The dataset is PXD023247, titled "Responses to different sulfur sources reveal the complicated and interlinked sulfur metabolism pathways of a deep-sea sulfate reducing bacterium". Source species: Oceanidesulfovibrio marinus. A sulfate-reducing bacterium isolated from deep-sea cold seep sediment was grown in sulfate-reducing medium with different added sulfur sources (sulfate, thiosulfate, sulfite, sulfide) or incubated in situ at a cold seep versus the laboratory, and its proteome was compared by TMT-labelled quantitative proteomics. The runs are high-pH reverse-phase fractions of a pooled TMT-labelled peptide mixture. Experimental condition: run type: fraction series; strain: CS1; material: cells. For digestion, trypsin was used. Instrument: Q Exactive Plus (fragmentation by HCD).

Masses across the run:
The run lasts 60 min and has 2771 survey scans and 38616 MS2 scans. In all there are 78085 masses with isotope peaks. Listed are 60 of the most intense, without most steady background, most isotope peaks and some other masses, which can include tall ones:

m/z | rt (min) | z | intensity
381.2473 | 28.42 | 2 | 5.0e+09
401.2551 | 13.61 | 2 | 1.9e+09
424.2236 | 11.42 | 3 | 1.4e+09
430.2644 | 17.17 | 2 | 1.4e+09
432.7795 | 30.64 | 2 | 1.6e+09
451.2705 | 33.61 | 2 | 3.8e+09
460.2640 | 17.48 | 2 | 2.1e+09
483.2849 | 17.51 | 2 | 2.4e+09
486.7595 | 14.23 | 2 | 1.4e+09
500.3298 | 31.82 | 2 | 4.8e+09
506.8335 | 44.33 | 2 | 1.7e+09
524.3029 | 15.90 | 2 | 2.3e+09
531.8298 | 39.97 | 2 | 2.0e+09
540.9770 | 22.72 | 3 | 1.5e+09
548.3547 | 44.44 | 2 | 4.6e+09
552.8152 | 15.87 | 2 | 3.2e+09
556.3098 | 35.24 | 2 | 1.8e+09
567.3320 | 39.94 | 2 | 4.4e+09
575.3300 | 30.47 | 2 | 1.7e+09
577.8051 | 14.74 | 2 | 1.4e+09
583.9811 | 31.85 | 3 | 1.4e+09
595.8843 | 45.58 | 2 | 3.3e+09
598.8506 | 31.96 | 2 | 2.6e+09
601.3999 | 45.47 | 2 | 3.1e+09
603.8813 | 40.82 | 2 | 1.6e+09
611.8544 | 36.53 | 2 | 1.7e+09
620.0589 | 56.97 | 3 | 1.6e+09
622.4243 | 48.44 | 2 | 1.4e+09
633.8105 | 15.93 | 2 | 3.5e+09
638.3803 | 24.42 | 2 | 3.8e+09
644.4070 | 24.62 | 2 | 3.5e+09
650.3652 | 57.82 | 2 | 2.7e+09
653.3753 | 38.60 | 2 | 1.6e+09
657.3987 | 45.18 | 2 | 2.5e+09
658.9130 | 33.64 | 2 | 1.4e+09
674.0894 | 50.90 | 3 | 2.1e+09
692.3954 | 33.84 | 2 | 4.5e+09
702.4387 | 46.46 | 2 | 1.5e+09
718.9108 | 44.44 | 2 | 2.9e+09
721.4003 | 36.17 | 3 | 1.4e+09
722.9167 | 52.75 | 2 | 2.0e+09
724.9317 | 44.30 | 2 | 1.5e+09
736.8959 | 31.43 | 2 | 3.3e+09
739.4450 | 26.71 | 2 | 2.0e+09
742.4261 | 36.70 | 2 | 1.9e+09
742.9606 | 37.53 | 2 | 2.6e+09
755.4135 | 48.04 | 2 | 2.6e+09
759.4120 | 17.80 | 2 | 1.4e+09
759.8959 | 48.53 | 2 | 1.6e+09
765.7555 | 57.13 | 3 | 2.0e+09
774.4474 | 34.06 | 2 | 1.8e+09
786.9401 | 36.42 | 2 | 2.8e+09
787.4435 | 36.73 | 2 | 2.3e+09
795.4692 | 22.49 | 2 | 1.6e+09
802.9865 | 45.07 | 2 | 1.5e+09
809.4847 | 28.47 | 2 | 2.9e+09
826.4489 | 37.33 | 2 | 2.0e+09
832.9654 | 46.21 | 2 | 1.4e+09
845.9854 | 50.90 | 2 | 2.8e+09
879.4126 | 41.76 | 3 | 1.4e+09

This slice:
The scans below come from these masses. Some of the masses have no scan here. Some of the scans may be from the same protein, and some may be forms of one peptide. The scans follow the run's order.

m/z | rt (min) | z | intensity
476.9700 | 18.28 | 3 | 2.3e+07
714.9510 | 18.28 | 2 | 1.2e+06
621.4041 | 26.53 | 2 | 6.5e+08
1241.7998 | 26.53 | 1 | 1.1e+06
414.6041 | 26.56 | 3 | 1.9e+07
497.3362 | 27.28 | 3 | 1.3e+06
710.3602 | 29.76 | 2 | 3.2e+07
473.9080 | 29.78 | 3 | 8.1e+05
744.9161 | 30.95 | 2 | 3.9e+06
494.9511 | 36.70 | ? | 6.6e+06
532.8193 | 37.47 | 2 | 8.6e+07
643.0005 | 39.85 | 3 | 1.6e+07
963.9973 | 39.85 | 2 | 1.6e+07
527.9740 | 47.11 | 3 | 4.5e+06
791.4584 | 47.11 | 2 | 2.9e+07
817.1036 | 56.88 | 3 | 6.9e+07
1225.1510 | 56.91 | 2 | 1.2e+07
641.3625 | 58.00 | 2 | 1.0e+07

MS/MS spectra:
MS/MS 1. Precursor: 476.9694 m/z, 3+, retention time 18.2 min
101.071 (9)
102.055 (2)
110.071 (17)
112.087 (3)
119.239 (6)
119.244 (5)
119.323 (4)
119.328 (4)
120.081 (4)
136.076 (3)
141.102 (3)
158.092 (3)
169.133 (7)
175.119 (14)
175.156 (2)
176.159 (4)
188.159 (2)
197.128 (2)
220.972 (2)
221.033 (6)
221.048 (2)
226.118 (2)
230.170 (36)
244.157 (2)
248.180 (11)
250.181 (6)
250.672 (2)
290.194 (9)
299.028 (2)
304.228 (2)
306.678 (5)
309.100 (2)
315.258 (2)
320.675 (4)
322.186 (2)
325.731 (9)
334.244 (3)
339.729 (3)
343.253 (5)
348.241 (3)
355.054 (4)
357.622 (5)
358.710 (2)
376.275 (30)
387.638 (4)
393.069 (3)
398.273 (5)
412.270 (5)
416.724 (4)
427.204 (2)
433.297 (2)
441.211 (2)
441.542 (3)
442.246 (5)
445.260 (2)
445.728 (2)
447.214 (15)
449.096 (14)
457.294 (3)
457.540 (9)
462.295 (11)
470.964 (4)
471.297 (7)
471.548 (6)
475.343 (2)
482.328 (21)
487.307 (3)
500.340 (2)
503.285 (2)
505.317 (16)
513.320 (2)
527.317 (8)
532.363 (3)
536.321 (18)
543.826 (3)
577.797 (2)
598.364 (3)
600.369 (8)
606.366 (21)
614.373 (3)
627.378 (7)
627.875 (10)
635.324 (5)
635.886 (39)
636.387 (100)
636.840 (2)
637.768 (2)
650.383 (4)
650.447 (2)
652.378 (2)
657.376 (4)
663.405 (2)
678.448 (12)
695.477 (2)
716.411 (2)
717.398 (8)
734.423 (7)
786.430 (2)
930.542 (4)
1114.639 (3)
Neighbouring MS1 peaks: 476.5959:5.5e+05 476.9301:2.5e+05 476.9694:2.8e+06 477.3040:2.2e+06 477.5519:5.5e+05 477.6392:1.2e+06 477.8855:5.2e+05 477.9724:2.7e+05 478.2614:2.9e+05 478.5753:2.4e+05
Assigned peaks:
376.28,y1 +K(+229.16)
505.32,y2 +E
606.37,y3 +T
734.42,y4 +Q
930.54,y6 +PV
543.83,y7^2 +R
343.25,b1 +(+229.16)-I
250.18,b2^2 +R
695.48,b4 +PV
348.24,b4^2
412.27,b5^2 +Q
527.32,b7^2 +TE
487.31,y2-H2O
244.16,y2-H2O^2
716.41,y4-H2O
717.40,y4-NH3
358.71,y4-H2O^2
482.33,b2-NH3
290.19,b3-NH3^2
678.45,b4-NH3
339.73,b4-NH3^2
315.26,a1
470.96,precursor-H2O^3
471.30,precursor-NH3^3
101.07,immonium Q
102.06,immonium E
112.09,immonium R-NH3
230.17,intact tag
Possible identities: {"(+229.16)-IRPVQTEK(+229.16)": "99%"}

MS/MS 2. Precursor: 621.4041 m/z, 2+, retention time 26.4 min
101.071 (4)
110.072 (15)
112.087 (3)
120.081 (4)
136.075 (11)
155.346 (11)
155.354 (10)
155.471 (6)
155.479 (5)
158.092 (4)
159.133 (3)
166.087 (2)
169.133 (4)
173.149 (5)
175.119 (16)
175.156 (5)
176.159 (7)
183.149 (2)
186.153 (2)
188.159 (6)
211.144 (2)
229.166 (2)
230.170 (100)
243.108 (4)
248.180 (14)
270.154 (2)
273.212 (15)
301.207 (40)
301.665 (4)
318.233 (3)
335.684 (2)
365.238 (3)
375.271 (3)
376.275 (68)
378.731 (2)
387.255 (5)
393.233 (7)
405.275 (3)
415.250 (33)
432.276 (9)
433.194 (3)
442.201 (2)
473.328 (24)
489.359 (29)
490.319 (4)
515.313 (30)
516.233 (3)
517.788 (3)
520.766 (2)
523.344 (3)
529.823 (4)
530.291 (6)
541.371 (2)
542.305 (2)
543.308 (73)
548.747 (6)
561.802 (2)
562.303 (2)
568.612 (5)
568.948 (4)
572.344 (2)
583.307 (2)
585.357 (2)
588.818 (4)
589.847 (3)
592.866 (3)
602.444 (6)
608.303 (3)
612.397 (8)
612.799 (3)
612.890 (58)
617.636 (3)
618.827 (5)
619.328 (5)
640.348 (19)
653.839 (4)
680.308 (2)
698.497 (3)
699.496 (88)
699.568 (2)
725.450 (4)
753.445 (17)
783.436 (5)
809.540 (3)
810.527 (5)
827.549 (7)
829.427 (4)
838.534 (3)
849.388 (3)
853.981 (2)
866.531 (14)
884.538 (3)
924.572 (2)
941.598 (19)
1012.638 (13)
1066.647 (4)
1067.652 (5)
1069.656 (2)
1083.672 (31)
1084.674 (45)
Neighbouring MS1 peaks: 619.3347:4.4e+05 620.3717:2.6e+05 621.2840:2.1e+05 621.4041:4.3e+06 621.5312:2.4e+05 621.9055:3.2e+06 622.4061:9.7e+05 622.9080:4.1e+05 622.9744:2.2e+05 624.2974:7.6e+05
Assigned peaks:
376.28,y1 +K(+229.16)
489.36,y2 +L
602.44,y3 +I
699.50,y4 +P
827.55,y5 +Q
941.60,y6 +N
301.21,b1 +(+229.16)-A
415.25,b2 +N
543.31,b3 +Q
753.45,b5 +PI
866.53,b6 +L
810.53,y5-NH3
924.57,y6-NH3
273.21,a1
387.26,a2
515.31,a3
725.45,a5
838.53,a6
612.40,precursor-H2O^2
612.89,precursor-NH3^2
183.15,internal PI-CO
211.14,internal PI
243.11,internal NQ
101.07,immonium Q
230.17,intact tag
Possible identities: {"(+229.16)-ANQPILK(+229.16)": "99%"}

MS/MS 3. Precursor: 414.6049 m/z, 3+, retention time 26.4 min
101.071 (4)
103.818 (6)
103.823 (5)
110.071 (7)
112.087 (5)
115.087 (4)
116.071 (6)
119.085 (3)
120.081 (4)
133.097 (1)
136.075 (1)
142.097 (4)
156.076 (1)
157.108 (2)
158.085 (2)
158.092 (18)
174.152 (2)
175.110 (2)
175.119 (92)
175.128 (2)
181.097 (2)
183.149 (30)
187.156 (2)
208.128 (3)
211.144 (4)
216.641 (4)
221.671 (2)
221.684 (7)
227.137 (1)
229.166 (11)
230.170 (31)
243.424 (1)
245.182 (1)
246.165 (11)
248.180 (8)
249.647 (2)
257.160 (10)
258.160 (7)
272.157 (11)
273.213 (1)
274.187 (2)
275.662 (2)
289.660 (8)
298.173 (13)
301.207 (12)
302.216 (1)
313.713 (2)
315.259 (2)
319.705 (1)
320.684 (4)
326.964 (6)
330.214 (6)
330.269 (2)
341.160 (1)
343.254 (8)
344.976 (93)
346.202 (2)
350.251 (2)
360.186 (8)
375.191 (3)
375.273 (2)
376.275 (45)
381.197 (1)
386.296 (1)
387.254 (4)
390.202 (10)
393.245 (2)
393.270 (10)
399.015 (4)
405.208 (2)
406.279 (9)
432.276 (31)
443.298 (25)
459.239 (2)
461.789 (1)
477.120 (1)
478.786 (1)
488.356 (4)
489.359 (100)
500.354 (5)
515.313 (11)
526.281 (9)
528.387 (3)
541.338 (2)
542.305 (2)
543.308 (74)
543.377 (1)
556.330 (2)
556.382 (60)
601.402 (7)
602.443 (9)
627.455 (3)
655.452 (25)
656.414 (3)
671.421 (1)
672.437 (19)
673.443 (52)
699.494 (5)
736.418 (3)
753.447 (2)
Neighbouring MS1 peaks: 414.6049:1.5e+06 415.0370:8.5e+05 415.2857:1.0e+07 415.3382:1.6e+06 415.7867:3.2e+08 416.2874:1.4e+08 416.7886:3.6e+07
The same neutral mass as scan 2, at another charge and at about the same time. Recurring here: that scan's b1, b3, b5, y1, y2, y3 and y4.
Assigned peaks:
376.28,y1 +K(+229.16)
489.36,y2 +L
245.18,y2^2
602.44,y3 +I
699.49,y4 +P
350.25,y4^2
301.21,b1 +(+229.16)-A
543.31,b3 +NQ
753.45,b5 +PI
526.28,b3-NH3
736.42,b5-NH3
273.21,a1
387.25,a2
515.31,a3
101.07,immonium Q
230.17,intact tag
Possible identities: {"(+229.16)-ANQPILK(+229.16)": "98%"}

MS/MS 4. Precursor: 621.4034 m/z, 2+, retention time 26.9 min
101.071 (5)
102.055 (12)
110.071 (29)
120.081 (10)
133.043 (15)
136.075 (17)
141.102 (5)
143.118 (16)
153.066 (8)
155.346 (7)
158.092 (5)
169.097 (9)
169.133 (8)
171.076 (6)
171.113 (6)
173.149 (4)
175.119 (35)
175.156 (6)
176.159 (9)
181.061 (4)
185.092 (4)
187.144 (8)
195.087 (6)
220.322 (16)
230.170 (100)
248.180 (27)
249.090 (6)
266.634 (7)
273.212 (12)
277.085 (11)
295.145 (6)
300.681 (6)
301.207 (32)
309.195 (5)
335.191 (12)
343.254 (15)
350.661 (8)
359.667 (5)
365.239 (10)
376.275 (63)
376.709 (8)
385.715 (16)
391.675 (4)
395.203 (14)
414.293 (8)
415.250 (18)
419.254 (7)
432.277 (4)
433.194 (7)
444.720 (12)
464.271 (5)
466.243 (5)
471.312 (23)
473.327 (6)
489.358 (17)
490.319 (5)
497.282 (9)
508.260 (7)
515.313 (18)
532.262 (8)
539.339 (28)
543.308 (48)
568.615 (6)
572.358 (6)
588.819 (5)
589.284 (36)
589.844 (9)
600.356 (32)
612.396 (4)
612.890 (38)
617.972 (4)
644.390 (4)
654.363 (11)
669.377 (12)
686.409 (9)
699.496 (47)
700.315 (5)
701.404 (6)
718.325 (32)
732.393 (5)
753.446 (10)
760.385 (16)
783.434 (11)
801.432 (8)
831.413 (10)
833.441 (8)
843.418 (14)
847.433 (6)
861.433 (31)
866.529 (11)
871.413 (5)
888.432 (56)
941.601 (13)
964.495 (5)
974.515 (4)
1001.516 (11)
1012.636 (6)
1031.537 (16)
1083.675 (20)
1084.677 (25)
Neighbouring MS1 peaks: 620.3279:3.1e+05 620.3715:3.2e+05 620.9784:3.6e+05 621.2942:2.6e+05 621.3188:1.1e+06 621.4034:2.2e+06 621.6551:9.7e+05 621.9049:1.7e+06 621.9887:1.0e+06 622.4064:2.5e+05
Same neutral mass as scan 3, in a different charge state and at about the same time. Shared peaks include that scan's b1, b3, b5, y1, y2 and y4.
Assigned peaks:
376.28,y1 +K(+229.16)
489.36,y2 +L
699.50,y4 +PI
941.60,y6 +NQ
301.21,b1 +(+229.16)-A
415.25,b2 +N
543.31,b3 +Q
753.45,b5 +PI
866.53,b6 +L
273.21,a1
515.31,a3
612.40,precursor-H2O^2
612.89,precursor-NH3^2
101.07,immonium Q
230.17,intact tag
Possible identities: {"(+229.16)-ANQPILK(+229.16)": "95%"}

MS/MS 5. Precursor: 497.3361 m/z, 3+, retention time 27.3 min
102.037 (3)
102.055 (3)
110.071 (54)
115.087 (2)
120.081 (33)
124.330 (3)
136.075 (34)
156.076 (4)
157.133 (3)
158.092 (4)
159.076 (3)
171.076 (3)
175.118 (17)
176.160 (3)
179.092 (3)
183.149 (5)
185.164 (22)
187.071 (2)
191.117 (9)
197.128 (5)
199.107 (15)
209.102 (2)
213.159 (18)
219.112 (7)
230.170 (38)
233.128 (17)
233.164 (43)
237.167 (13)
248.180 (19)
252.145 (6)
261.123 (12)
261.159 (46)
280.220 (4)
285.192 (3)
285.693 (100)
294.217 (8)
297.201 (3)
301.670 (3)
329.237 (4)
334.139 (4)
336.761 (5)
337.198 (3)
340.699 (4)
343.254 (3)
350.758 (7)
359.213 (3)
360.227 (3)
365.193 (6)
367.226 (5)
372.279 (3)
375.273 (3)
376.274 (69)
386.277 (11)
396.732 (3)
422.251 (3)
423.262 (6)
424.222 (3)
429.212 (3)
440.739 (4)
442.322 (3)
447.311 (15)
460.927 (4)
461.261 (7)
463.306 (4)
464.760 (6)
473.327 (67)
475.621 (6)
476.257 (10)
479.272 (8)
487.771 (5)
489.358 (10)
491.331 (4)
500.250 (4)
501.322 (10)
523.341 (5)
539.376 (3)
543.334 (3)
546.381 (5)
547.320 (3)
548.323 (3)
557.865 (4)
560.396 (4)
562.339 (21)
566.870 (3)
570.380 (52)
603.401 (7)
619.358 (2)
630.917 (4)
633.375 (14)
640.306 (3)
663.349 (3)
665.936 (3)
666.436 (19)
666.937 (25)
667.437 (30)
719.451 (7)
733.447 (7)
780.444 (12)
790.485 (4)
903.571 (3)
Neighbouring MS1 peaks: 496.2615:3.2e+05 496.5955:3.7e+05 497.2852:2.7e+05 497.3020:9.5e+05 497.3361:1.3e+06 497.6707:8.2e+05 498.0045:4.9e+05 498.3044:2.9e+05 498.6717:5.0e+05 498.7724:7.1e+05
Assigned peaks:
376.27,y1 +K(+229.16)
489.36,y2 +L
719.45,y4 +TE
360.23,y4^2
790.49,y5 +A
903.57,y6 +I
294.22,b1^2 +(+229.16)-K(+229.16)
350.76,b2^2 +I
386.28,b3^2 +A
501.32,b5^2 +TE
557.87,b6^2 +L
491.33,precursor-H2O^3
102.06,immonium E
230.17,intact tag
Possible identities: {"(+229.16)-K(+229.16)IATELK(+229.16)": "90%"}

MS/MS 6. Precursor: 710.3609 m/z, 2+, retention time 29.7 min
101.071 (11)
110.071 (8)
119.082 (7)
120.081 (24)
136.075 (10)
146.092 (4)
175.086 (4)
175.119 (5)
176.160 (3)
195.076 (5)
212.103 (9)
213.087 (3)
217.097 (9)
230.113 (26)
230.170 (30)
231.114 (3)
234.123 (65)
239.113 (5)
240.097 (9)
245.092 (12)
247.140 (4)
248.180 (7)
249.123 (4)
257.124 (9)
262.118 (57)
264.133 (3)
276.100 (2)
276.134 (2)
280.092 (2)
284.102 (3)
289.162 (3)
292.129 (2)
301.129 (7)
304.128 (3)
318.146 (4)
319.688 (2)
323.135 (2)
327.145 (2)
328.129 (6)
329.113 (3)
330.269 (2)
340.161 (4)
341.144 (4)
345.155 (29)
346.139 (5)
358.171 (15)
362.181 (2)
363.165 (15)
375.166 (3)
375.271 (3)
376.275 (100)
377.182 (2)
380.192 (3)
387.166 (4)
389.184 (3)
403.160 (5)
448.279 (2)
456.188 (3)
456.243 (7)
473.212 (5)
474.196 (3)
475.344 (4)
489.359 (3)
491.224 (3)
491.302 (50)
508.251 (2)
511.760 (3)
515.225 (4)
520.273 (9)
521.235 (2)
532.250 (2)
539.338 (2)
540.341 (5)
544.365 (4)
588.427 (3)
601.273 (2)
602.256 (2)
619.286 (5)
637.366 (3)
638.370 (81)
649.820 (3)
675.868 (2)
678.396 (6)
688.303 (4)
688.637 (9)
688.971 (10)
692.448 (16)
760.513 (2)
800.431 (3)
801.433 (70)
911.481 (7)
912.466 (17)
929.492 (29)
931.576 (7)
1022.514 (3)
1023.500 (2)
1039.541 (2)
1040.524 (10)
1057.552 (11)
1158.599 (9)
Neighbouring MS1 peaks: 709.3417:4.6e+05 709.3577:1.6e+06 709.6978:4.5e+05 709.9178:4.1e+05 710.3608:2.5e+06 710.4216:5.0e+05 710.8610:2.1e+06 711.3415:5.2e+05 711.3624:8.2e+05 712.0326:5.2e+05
Assigned peaks:
376.28,y1 +K(+229.16)
491.30,y2 +D
638.37,y3 +F
801.43,y4 +Y
929.49,y5 +Q
1057.55,y6 +Q
1158.60,y7 +T
262.12,b2 +NF
363.17,b3 +T
491.22,b4 +Q
619.29,b5 +Q
911.48,y5-H2O
912.47,y5-NH3
456.24,y5-H2O^2
1039.54,y6-H2O
1040.52,y6-NH3
520.27,y6-H2O^2
245.09,b2-NH3
345.16,b3-H2O
346.14,b3-NH3
473.21,b4-H2O
474.20,b4-NH3
601.27,b5-H2O
602.26,b5-NH3
234.12,a2
212.10,internal TQ-H2O
230.11,internal TQ
231.11,internal FT-H2O
249.12,internal FT
257.12,internal QQ
264.13,internal QY-CO
292.13,internal QY
340.16,internal TQQ-H2O
358.17,internal TQQ
377.18,internal FTQ
521.24,internal TQQY
101.07,immonium Q
120.08,immonium F
136.08,immonium Y
230.17,intact tag
Possible identities: {"NFTQQYFDK(+229.16)": "99%"}

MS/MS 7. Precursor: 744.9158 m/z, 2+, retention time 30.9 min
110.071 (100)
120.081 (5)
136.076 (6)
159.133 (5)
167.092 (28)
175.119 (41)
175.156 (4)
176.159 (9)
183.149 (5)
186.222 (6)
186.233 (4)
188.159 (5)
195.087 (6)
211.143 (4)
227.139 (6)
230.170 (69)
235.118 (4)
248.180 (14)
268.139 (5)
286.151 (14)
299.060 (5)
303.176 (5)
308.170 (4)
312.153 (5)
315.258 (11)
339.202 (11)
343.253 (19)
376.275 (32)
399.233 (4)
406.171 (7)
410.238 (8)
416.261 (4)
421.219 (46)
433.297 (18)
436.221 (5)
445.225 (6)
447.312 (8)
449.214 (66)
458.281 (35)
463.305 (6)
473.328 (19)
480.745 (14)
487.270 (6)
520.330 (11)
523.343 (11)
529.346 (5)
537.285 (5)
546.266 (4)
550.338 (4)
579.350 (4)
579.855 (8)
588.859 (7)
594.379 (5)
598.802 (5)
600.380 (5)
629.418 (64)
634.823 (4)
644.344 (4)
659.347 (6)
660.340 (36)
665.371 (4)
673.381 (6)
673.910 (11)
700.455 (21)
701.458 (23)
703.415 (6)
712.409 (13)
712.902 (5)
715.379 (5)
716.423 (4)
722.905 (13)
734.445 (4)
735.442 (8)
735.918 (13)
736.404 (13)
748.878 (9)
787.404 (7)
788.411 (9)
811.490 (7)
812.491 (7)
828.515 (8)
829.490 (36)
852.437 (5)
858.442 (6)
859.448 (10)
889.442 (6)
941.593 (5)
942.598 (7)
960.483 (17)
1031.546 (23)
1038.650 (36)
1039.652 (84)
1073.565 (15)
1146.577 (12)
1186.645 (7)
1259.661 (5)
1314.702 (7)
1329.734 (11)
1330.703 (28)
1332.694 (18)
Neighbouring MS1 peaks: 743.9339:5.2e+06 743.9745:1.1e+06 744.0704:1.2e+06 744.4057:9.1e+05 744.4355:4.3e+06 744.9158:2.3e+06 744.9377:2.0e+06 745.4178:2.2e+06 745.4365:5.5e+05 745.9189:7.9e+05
Assigned peaks:
175.12,y1 +R
303.18,y2 +Q
416.26,y3 +I
529.35,y4 +L
600.38,y5 +A
829.49,y7 +TQ
1031.55,y9 +SD
1146.58,y10 +D
343.25,b1 +(+229.16)-L
458.28,b2 +D
660.34,b4 +SD
889.44,b6 +TQ
960.48,b7 +A
1073.57,b8 +L
1186.65,b9 +I
1314.70,b10 +Q
286.15,y2-NH3
399.23,y3-NH3
315.26,a1
736.40,precursor-NH3^2
230.17,intact tag
Possible identities: {"(+229.16)-LDSDTQALIQR": "99%"}

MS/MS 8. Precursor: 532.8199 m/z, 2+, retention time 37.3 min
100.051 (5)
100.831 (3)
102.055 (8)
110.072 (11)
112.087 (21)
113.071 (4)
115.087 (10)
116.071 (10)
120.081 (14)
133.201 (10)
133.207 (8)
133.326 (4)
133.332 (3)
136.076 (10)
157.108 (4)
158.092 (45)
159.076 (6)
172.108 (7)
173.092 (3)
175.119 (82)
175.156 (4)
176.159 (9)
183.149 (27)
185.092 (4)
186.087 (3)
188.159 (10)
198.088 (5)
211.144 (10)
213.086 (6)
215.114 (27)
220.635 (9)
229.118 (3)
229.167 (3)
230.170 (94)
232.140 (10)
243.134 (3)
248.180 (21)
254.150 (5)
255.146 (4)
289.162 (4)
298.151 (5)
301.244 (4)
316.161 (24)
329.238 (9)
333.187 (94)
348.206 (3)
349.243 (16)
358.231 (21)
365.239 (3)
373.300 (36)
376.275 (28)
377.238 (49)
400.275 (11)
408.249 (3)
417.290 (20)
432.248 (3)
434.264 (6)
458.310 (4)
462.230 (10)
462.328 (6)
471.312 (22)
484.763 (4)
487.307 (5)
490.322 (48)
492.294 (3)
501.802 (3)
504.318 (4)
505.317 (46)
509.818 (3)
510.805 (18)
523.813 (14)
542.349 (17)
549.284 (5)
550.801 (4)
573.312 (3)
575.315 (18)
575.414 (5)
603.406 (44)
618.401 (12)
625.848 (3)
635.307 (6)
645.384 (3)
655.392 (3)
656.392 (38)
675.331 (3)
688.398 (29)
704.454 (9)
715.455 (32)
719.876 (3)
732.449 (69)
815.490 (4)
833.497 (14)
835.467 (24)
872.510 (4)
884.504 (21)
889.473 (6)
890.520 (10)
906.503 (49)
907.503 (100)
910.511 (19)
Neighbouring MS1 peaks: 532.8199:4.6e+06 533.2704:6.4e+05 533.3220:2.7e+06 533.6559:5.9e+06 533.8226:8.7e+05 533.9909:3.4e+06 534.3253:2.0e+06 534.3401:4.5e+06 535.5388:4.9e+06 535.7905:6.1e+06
Assigned peaks:
175.12,y1 +R
232.14,y2 +G
333.19,y3 +T
462.23,y4 +E
575.32,y5 +L
688.40,y6 +L
377.24,b1 +(+229.16)-F
490.32,b2 +L
603.41,b3 +L
732.45,b4 +E
833.50,b5 +T
890.52,b6 +G
157.11,y1-H2O
158.09,y1-NH3
215.11,y2-NH3
316.16,y3-NH3
815.49,b5-H2O
872.51,b6-H2O
349.24,a1
462.33,a2
575.41,a3
704.45,a4
523.81,precursor-H2O^2
102.06,immonium E
112.09,immonium R-NH3
120.08,immonium F
230.17,intact tag
Possible identities: {"(+229.16)-FLLETGR": "99%"}
Probable second peptide in the scan: (+229.16)-VAAANLDPIEK(+229.16), charge 3, m/z 533.66; its peaks: y1 376.28, b2 400.28, b3 471.31, y2 505.32, b4 542.35, y3 618.40, b5 656.39, y4 715.46, b7 884.50

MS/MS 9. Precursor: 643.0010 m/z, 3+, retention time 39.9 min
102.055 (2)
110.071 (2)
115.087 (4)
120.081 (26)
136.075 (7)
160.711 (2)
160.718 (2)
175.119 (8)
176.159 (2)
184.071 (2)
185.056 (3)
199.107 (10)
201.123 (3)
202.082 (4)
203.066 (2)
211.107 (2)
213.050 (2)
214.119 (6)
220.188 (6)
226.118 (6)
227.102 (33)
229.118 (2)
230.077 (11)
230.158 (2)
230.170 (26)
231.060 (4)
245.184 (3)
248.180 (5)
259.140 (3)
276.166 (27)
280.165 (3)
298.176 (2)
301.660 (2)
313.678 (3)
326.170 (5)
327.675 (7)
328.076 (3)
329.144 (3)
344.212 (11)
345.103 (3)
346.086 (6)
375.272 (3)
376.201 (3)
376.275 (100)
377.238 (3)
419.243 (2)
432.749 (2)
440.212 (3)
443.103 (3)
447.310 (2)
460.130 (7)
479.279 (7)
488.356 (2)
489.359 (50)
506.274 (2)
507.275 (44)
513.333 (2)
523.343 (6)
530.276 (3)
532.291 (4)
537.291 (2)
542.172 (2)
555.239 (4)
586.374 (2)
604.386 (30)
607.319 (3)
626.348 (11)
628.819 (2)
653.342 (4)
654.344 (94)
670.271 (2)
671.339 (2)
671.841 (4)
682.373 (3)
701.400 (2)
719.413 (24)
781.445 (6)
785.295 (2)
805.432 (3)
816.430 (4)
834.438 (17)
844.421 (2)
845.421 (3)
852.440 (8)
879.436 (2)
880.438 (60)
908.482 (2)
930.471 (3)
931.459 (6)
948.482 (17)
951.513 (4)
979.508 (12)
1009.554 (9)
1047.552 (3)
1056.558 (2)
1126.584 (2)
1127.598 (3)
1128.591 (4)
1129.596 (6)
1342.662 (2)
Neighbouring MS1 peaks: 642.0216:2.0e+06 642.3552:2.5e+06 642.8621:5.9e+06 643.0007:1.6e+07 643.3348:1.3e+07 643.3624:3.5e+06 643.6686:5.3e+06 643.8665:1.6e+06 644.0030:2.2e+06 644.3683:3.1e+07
Assigned peaks:
376.28,y1 +K(+229.16)
489.36,y2 +L
245.18,y2^2
604.39,y3 +D
719.41,y4 +D
834.44,y5 +D
948.48,y6 +N
1047.55,y7 +V
344.21,b1 +(+229.16)-N
507.28,b2 +Y
654.34,b3 +F
880.44,b5 +PE
979.51,b6 +V
586.37,y3-H2O
701.40,y4-H2O
816.43,y5-H2O
930.47,y6-H2O
931.46,y6-NH3
628.82,y9-NH3^2
479.28,a2
626.35,a3
852.44,a5
951.51,a6
199.11,internal PE-CO
201.12,internal EV-CO
202.08,internal ND-CO
203.07,internal DD-CO
211.11,internal EV-H2O
214.12,internal VN
227.10,internal PE
229.12,internal EV
230.08,internal ND
231.06,internal DD
326.17,internal PEV
329.14,internal VND
345.10,internal NDD
346.09,internal DDD
440.21,internal PEVN
460.13,internal NDDD
555.24,internal PEVND
670.27,internal PEVNDD
102.06,immonium E
120.08,immonium F
136.08,immonium Y
230.17,intact tag
Possible identities: {"(+229.16)-NYFPEVNDDDLK(+229.16)": "99%"}

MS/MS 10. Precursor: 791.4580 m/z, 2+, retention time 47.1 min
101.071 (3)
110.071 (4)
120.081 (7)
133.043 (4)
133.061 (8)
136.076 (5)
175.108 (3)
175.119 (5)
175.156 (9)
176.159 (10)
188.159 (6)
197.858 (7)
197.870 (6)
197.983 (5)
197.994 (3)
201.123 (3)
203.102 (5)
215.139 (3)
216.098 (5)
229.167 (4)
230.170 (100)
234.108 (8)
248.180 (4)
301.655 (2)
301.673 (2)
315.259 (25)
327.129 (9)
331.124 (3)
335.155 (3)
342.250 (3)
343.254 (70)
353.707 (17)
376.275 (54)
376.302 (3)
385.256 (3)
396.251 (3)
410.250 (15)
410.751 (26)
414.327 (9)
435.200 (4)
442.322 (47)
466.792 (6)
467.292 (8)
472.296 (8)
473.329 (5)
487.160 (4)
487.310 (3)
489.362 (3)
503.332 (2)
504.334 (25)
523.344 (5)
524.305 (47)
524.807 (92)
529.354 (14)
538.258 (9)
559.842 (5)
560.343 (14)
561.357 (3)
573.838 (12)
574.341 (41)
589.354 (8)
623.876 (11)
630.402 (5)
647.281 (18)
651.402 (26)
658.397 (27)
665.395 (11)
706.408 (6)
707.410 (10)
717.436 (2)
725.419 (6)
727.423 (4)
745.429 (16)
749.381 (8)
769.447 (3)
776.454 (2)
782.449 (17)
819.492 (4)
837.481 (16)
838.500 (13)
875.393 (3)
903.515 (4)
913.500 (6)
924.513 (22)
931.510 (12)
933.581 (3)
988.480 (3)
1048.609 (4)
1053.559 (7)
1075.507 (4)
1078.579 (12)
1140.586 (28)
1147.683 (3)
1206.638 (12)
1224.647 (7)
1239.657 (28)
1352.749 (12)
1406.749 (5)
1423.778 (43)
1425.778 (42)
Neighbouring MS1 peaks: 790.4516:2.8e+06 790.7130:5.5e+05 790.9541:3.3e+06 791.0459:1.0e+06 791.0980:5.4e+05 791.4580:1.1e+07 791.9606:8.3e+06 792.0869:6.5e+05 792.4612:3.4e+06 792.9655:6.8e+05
Assigned peaks:
376.28,y1 +K(+229.16)
504.33,y2 +Q
651.40,y3 +F
837.48,y4 +W
924.51,y5 +S
1053.56,y6 +E
1140.59,y7 +S
1239.66,y8 +V
343.25,b1 +(+229.16)-L
442.32,b2 +V
529.35,b3 +S
658.40,b4 +E
745.43,b5 +S
931.51,b6 +W
1078.58,b7 +F
1206.64,b8 +Q
487.31,y2-NH3
727.42,b5-H2O
913.50,b6-H2O
315.26,a1
414.33,a2
630.40,a4
717.44,a5
903.52,a6
782.45,precursor-H2O^2
101.07,immonium Q
120.08,immonium F
230.17,intact tag
Possible identities: {"(+229.16)-LVSESWFQK(+229.16)": "99%"}

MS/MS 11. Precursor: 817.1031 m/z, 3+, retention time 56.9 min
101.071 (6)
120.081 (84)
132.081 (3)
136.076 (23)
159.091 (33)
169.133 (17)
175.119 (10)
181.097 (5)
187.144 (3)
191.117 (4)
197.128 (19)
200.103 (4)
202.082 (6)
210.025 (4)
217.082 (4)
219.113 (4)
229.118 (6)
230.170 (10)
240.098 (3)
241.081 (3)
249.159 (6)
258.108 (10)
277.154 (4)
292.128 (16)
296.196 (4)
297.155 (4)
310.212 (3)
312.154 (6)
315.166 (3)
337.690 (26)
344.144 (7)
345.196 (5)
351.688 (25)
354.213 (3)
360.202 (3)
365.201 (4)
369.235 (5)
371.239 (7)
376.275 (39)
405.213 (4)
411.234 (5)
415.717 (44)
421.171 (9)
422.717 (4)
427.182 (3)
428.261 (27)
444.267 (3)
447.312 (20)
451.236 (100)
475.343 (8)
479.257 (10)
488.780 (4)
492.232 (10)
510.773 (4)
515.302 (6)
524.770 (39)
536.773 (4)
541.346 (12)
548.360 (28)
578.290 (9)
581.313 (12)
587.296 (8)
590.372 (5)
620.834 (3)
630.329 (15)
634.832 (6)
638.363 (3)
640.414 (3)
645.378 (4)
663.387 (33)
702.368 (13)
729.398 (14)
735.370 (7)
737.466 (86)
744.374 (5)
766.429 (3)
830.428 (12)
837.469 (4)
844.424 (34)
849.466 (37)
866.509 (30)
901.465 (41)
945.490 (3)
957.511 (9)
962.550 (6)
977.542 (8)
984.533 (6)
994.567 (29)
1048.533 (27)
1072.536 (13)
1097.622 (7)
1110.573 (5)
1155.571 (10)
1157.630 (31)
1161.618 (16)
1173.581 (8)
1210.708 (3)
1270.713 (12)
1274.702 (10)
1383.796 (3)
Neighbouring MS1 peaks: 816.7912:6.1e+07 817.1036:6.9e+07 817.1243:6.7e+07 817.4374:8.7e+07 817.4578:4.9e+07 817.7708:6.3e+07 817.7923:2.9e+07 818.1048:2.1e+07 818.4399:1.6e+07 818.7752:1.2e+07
Assigned peaks:
376.28,y1 +K(+229.16)
447.31,y2 +A
548.36,y3 +T
663.39,y4 +D
849.47,y5 +W
962.55,y6 +L
702.37,y17^3
345.20,b1 +(+229.16)-D
444.27,b2 +V
515.30,b3 +A
630.33,b4 +D
729.40,b5 +V
844.42,b6 +D
957.51,b7 +L
1072.54,b8 +D
1173.58,b9 +T
645.38,y4-H2O
1155.57,b9-H2O
297.16,internal LNS-H2O
315.17,internal LNS
344.14,internal DLD
159.09,immonium W
230.17,intact tag
Possible identities: {"(+229.16)-DVADVDLDTLNSLWDTAK(+229.16)": "99%"}

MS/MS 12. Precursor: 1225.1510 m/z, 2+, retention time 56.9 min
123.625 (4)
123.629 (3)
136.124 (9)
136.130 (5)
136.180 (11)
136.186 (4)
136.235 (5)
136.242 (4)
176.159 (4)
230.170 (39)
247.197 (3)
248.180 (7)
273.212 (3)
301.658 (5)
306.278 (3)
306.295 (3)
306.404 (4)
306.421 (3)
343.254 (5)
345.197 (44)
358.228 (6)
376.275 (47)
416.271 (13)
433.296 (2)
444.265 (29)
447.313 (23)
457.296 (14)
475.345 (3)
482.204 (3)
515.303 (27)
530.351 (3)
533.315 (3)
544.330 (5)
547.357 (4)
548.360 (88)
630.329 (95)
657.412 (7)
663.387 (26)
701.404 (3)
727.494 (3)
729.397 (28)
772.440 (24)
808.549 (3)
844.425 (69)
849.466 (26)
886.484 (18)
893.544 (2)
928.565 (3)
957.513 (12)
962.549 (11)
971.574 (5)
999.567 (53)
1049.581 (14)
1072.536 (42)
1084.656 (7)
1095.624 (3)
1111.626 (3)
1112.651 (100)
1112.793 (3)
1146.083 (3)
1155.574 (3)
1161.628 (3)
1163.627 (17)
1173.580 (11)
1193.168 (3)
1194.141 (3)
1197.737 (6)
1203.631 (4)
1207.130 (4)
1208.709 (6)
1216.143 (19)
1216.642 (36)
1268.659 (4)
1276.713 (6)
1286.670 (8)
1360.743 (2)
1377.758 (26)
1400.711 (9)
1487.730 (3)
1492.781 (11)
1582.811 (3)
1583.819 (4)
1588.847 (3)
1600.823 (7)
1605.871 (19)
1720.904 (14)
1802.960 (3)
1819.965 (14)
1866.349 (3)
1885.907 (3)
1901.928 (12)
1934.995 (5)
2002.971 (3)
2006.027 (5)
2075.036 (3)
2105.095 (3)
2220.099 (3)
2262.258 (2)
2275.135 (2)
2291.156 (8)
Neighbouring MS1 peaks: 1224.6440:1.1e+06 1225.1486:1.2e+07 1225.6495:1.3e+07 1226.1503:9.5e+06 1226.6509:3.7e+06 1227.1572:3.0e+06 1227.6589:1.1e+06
The same neutral mass as scan 11, in a different charge state and at about the same time. The peaks in common include that scan's b8, b9, y1, y2, y3, y4, y5 and y6.
Assigned peaks:
376.28,y1 +K(+229.16)
447.31,y2 +A
548.36,y3 +T
663.39,y4 +D
849.47,y5 +W
962.55,y6 +L
1049.58,y7 +S
1163.63,y8 +N
1276.71,y9 +L
1377.76,y10 +T
1492.78,y11 +D
1605.87,y12 +L
1720.90,y13 +D
1819.97,y14 +V
1935.00,y15 +D
2006.03,y16 +A
2105.10,y17 +V
345.20,b1 +(+229.16)-D
444.27,b2 +V
515.30,b3 +A
630.33,b4 +D
729.40,b5 +V
844.43,b6 +D
957.51,b7 +L
1072.54,b8 +D
1173.58,b9 +T
1286.67,b10 +L
1400.71,b11 +N
1487.73,b12 +S
1600.82,b13 +L
1901.93,b15 +WD
2002.97,b16 +T
530.35,y3-H2O
1588.85,y12-NH3
1155.57,b9-H2O
1268.66,b10-H2O
1582.81,b13-H2O
416.27,a2
701.40,a5
1216.14,precursor-H2O^2
1216.64,precursor-NH3^2
230.17,intact tag
1583.82,b13-H2O 13C
Possible identities: {"(+229.16)-DVADVDLDTLNSLWDTAK(+229.16)": "99%"}

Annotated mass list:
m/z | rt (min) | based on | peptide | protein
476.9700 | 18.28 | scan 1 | (+229.16)-IRPVQTEK(+229.16) | SPOR domain-containing protein (A0A6P1ZKP9)
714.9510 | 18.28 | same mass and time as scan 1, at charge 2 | (+229.16)-IRPVQTEK(+229.16) | SPOR domain-containing protein (A0A6P1ZKP9)
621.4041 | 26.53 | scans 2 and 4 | (+229.16)-ANQPILK(+229.16) | hisG
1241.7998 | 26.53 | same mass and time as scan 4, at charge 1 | (+229.16)-ANQPILK(+229.16) | hisG
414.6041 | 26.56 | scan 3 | (+229.16)-ANQPILK(+229.16) | hisG
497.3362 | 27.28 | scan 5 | (+229.16)-K(+229.16)IATELK(+229.16) | hisG
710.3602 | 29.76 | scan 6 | NFTQQYFDK(+229.16) | hisG
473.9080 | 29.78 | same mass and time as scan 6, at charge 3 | NFTQQYFDK(+229.16) | hisG
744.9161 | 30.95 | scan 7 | (+229.16)-LDSDTQALIQR | TRAP transporter substrate-binding protein (A0ABX6NDM4)
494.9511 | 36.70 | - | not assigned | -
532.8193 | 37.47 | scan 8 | (+229.16)-FLLETGR | SPOR domain-containing protein (A0A6P1ZKP9)
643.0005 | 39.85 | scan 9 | (+229.16)-NYFPEVNDDDLK(+229.16) | hisG
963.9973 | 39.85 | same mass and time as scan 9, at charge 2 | (+229.16)-NYFPEVNDDDLK(+229.16) | hisG
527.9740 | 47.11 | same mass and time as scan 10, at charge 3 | (+229.16)-LVSESWFQK(+229.16) | TRAP transporter substrate-binding protein (A0ABX6NDM4)
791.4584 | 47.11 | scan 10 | (+229.16)-LVSESWFQK(+229.16) | TRAP transporter substrate-binding protein (A0ABX6NDM4)
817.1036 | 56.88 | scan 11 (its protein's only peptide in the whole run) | (+229.16)-DVADVDLDTLNSLWDTAK(+229.16) | mazG (rests on one peptide)
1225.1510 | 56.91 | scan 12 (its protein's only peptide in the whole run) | (+229.16)-DVADVDLDTLNSLWDTAK(+229.16) | mazG (rests on one peptide)
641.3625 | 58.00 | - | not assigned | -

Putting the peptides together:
- Scans 1 and 8: 2 peptides of SPOR domain-containing protein (DQK91_03100, A0A6P1ZKP9). These scans cover residues 50-56 and 131-138 of its 177 residues.
- Scans 2, 3, 4, 5, 6 and 9: 4 peptides of ATP phosphoribosyltransferase (hisG, A0A6P1ZJL5). These scans cover residues 2-8, 37-48 and 121-136 of its 293 residues.
- Scans 7 and 10: 2 peptides of TRAP transporter substrate-binding protein (E8L03_07090, A0ABX6NDM4). These scans cover residues 243-262 of its 332 residues.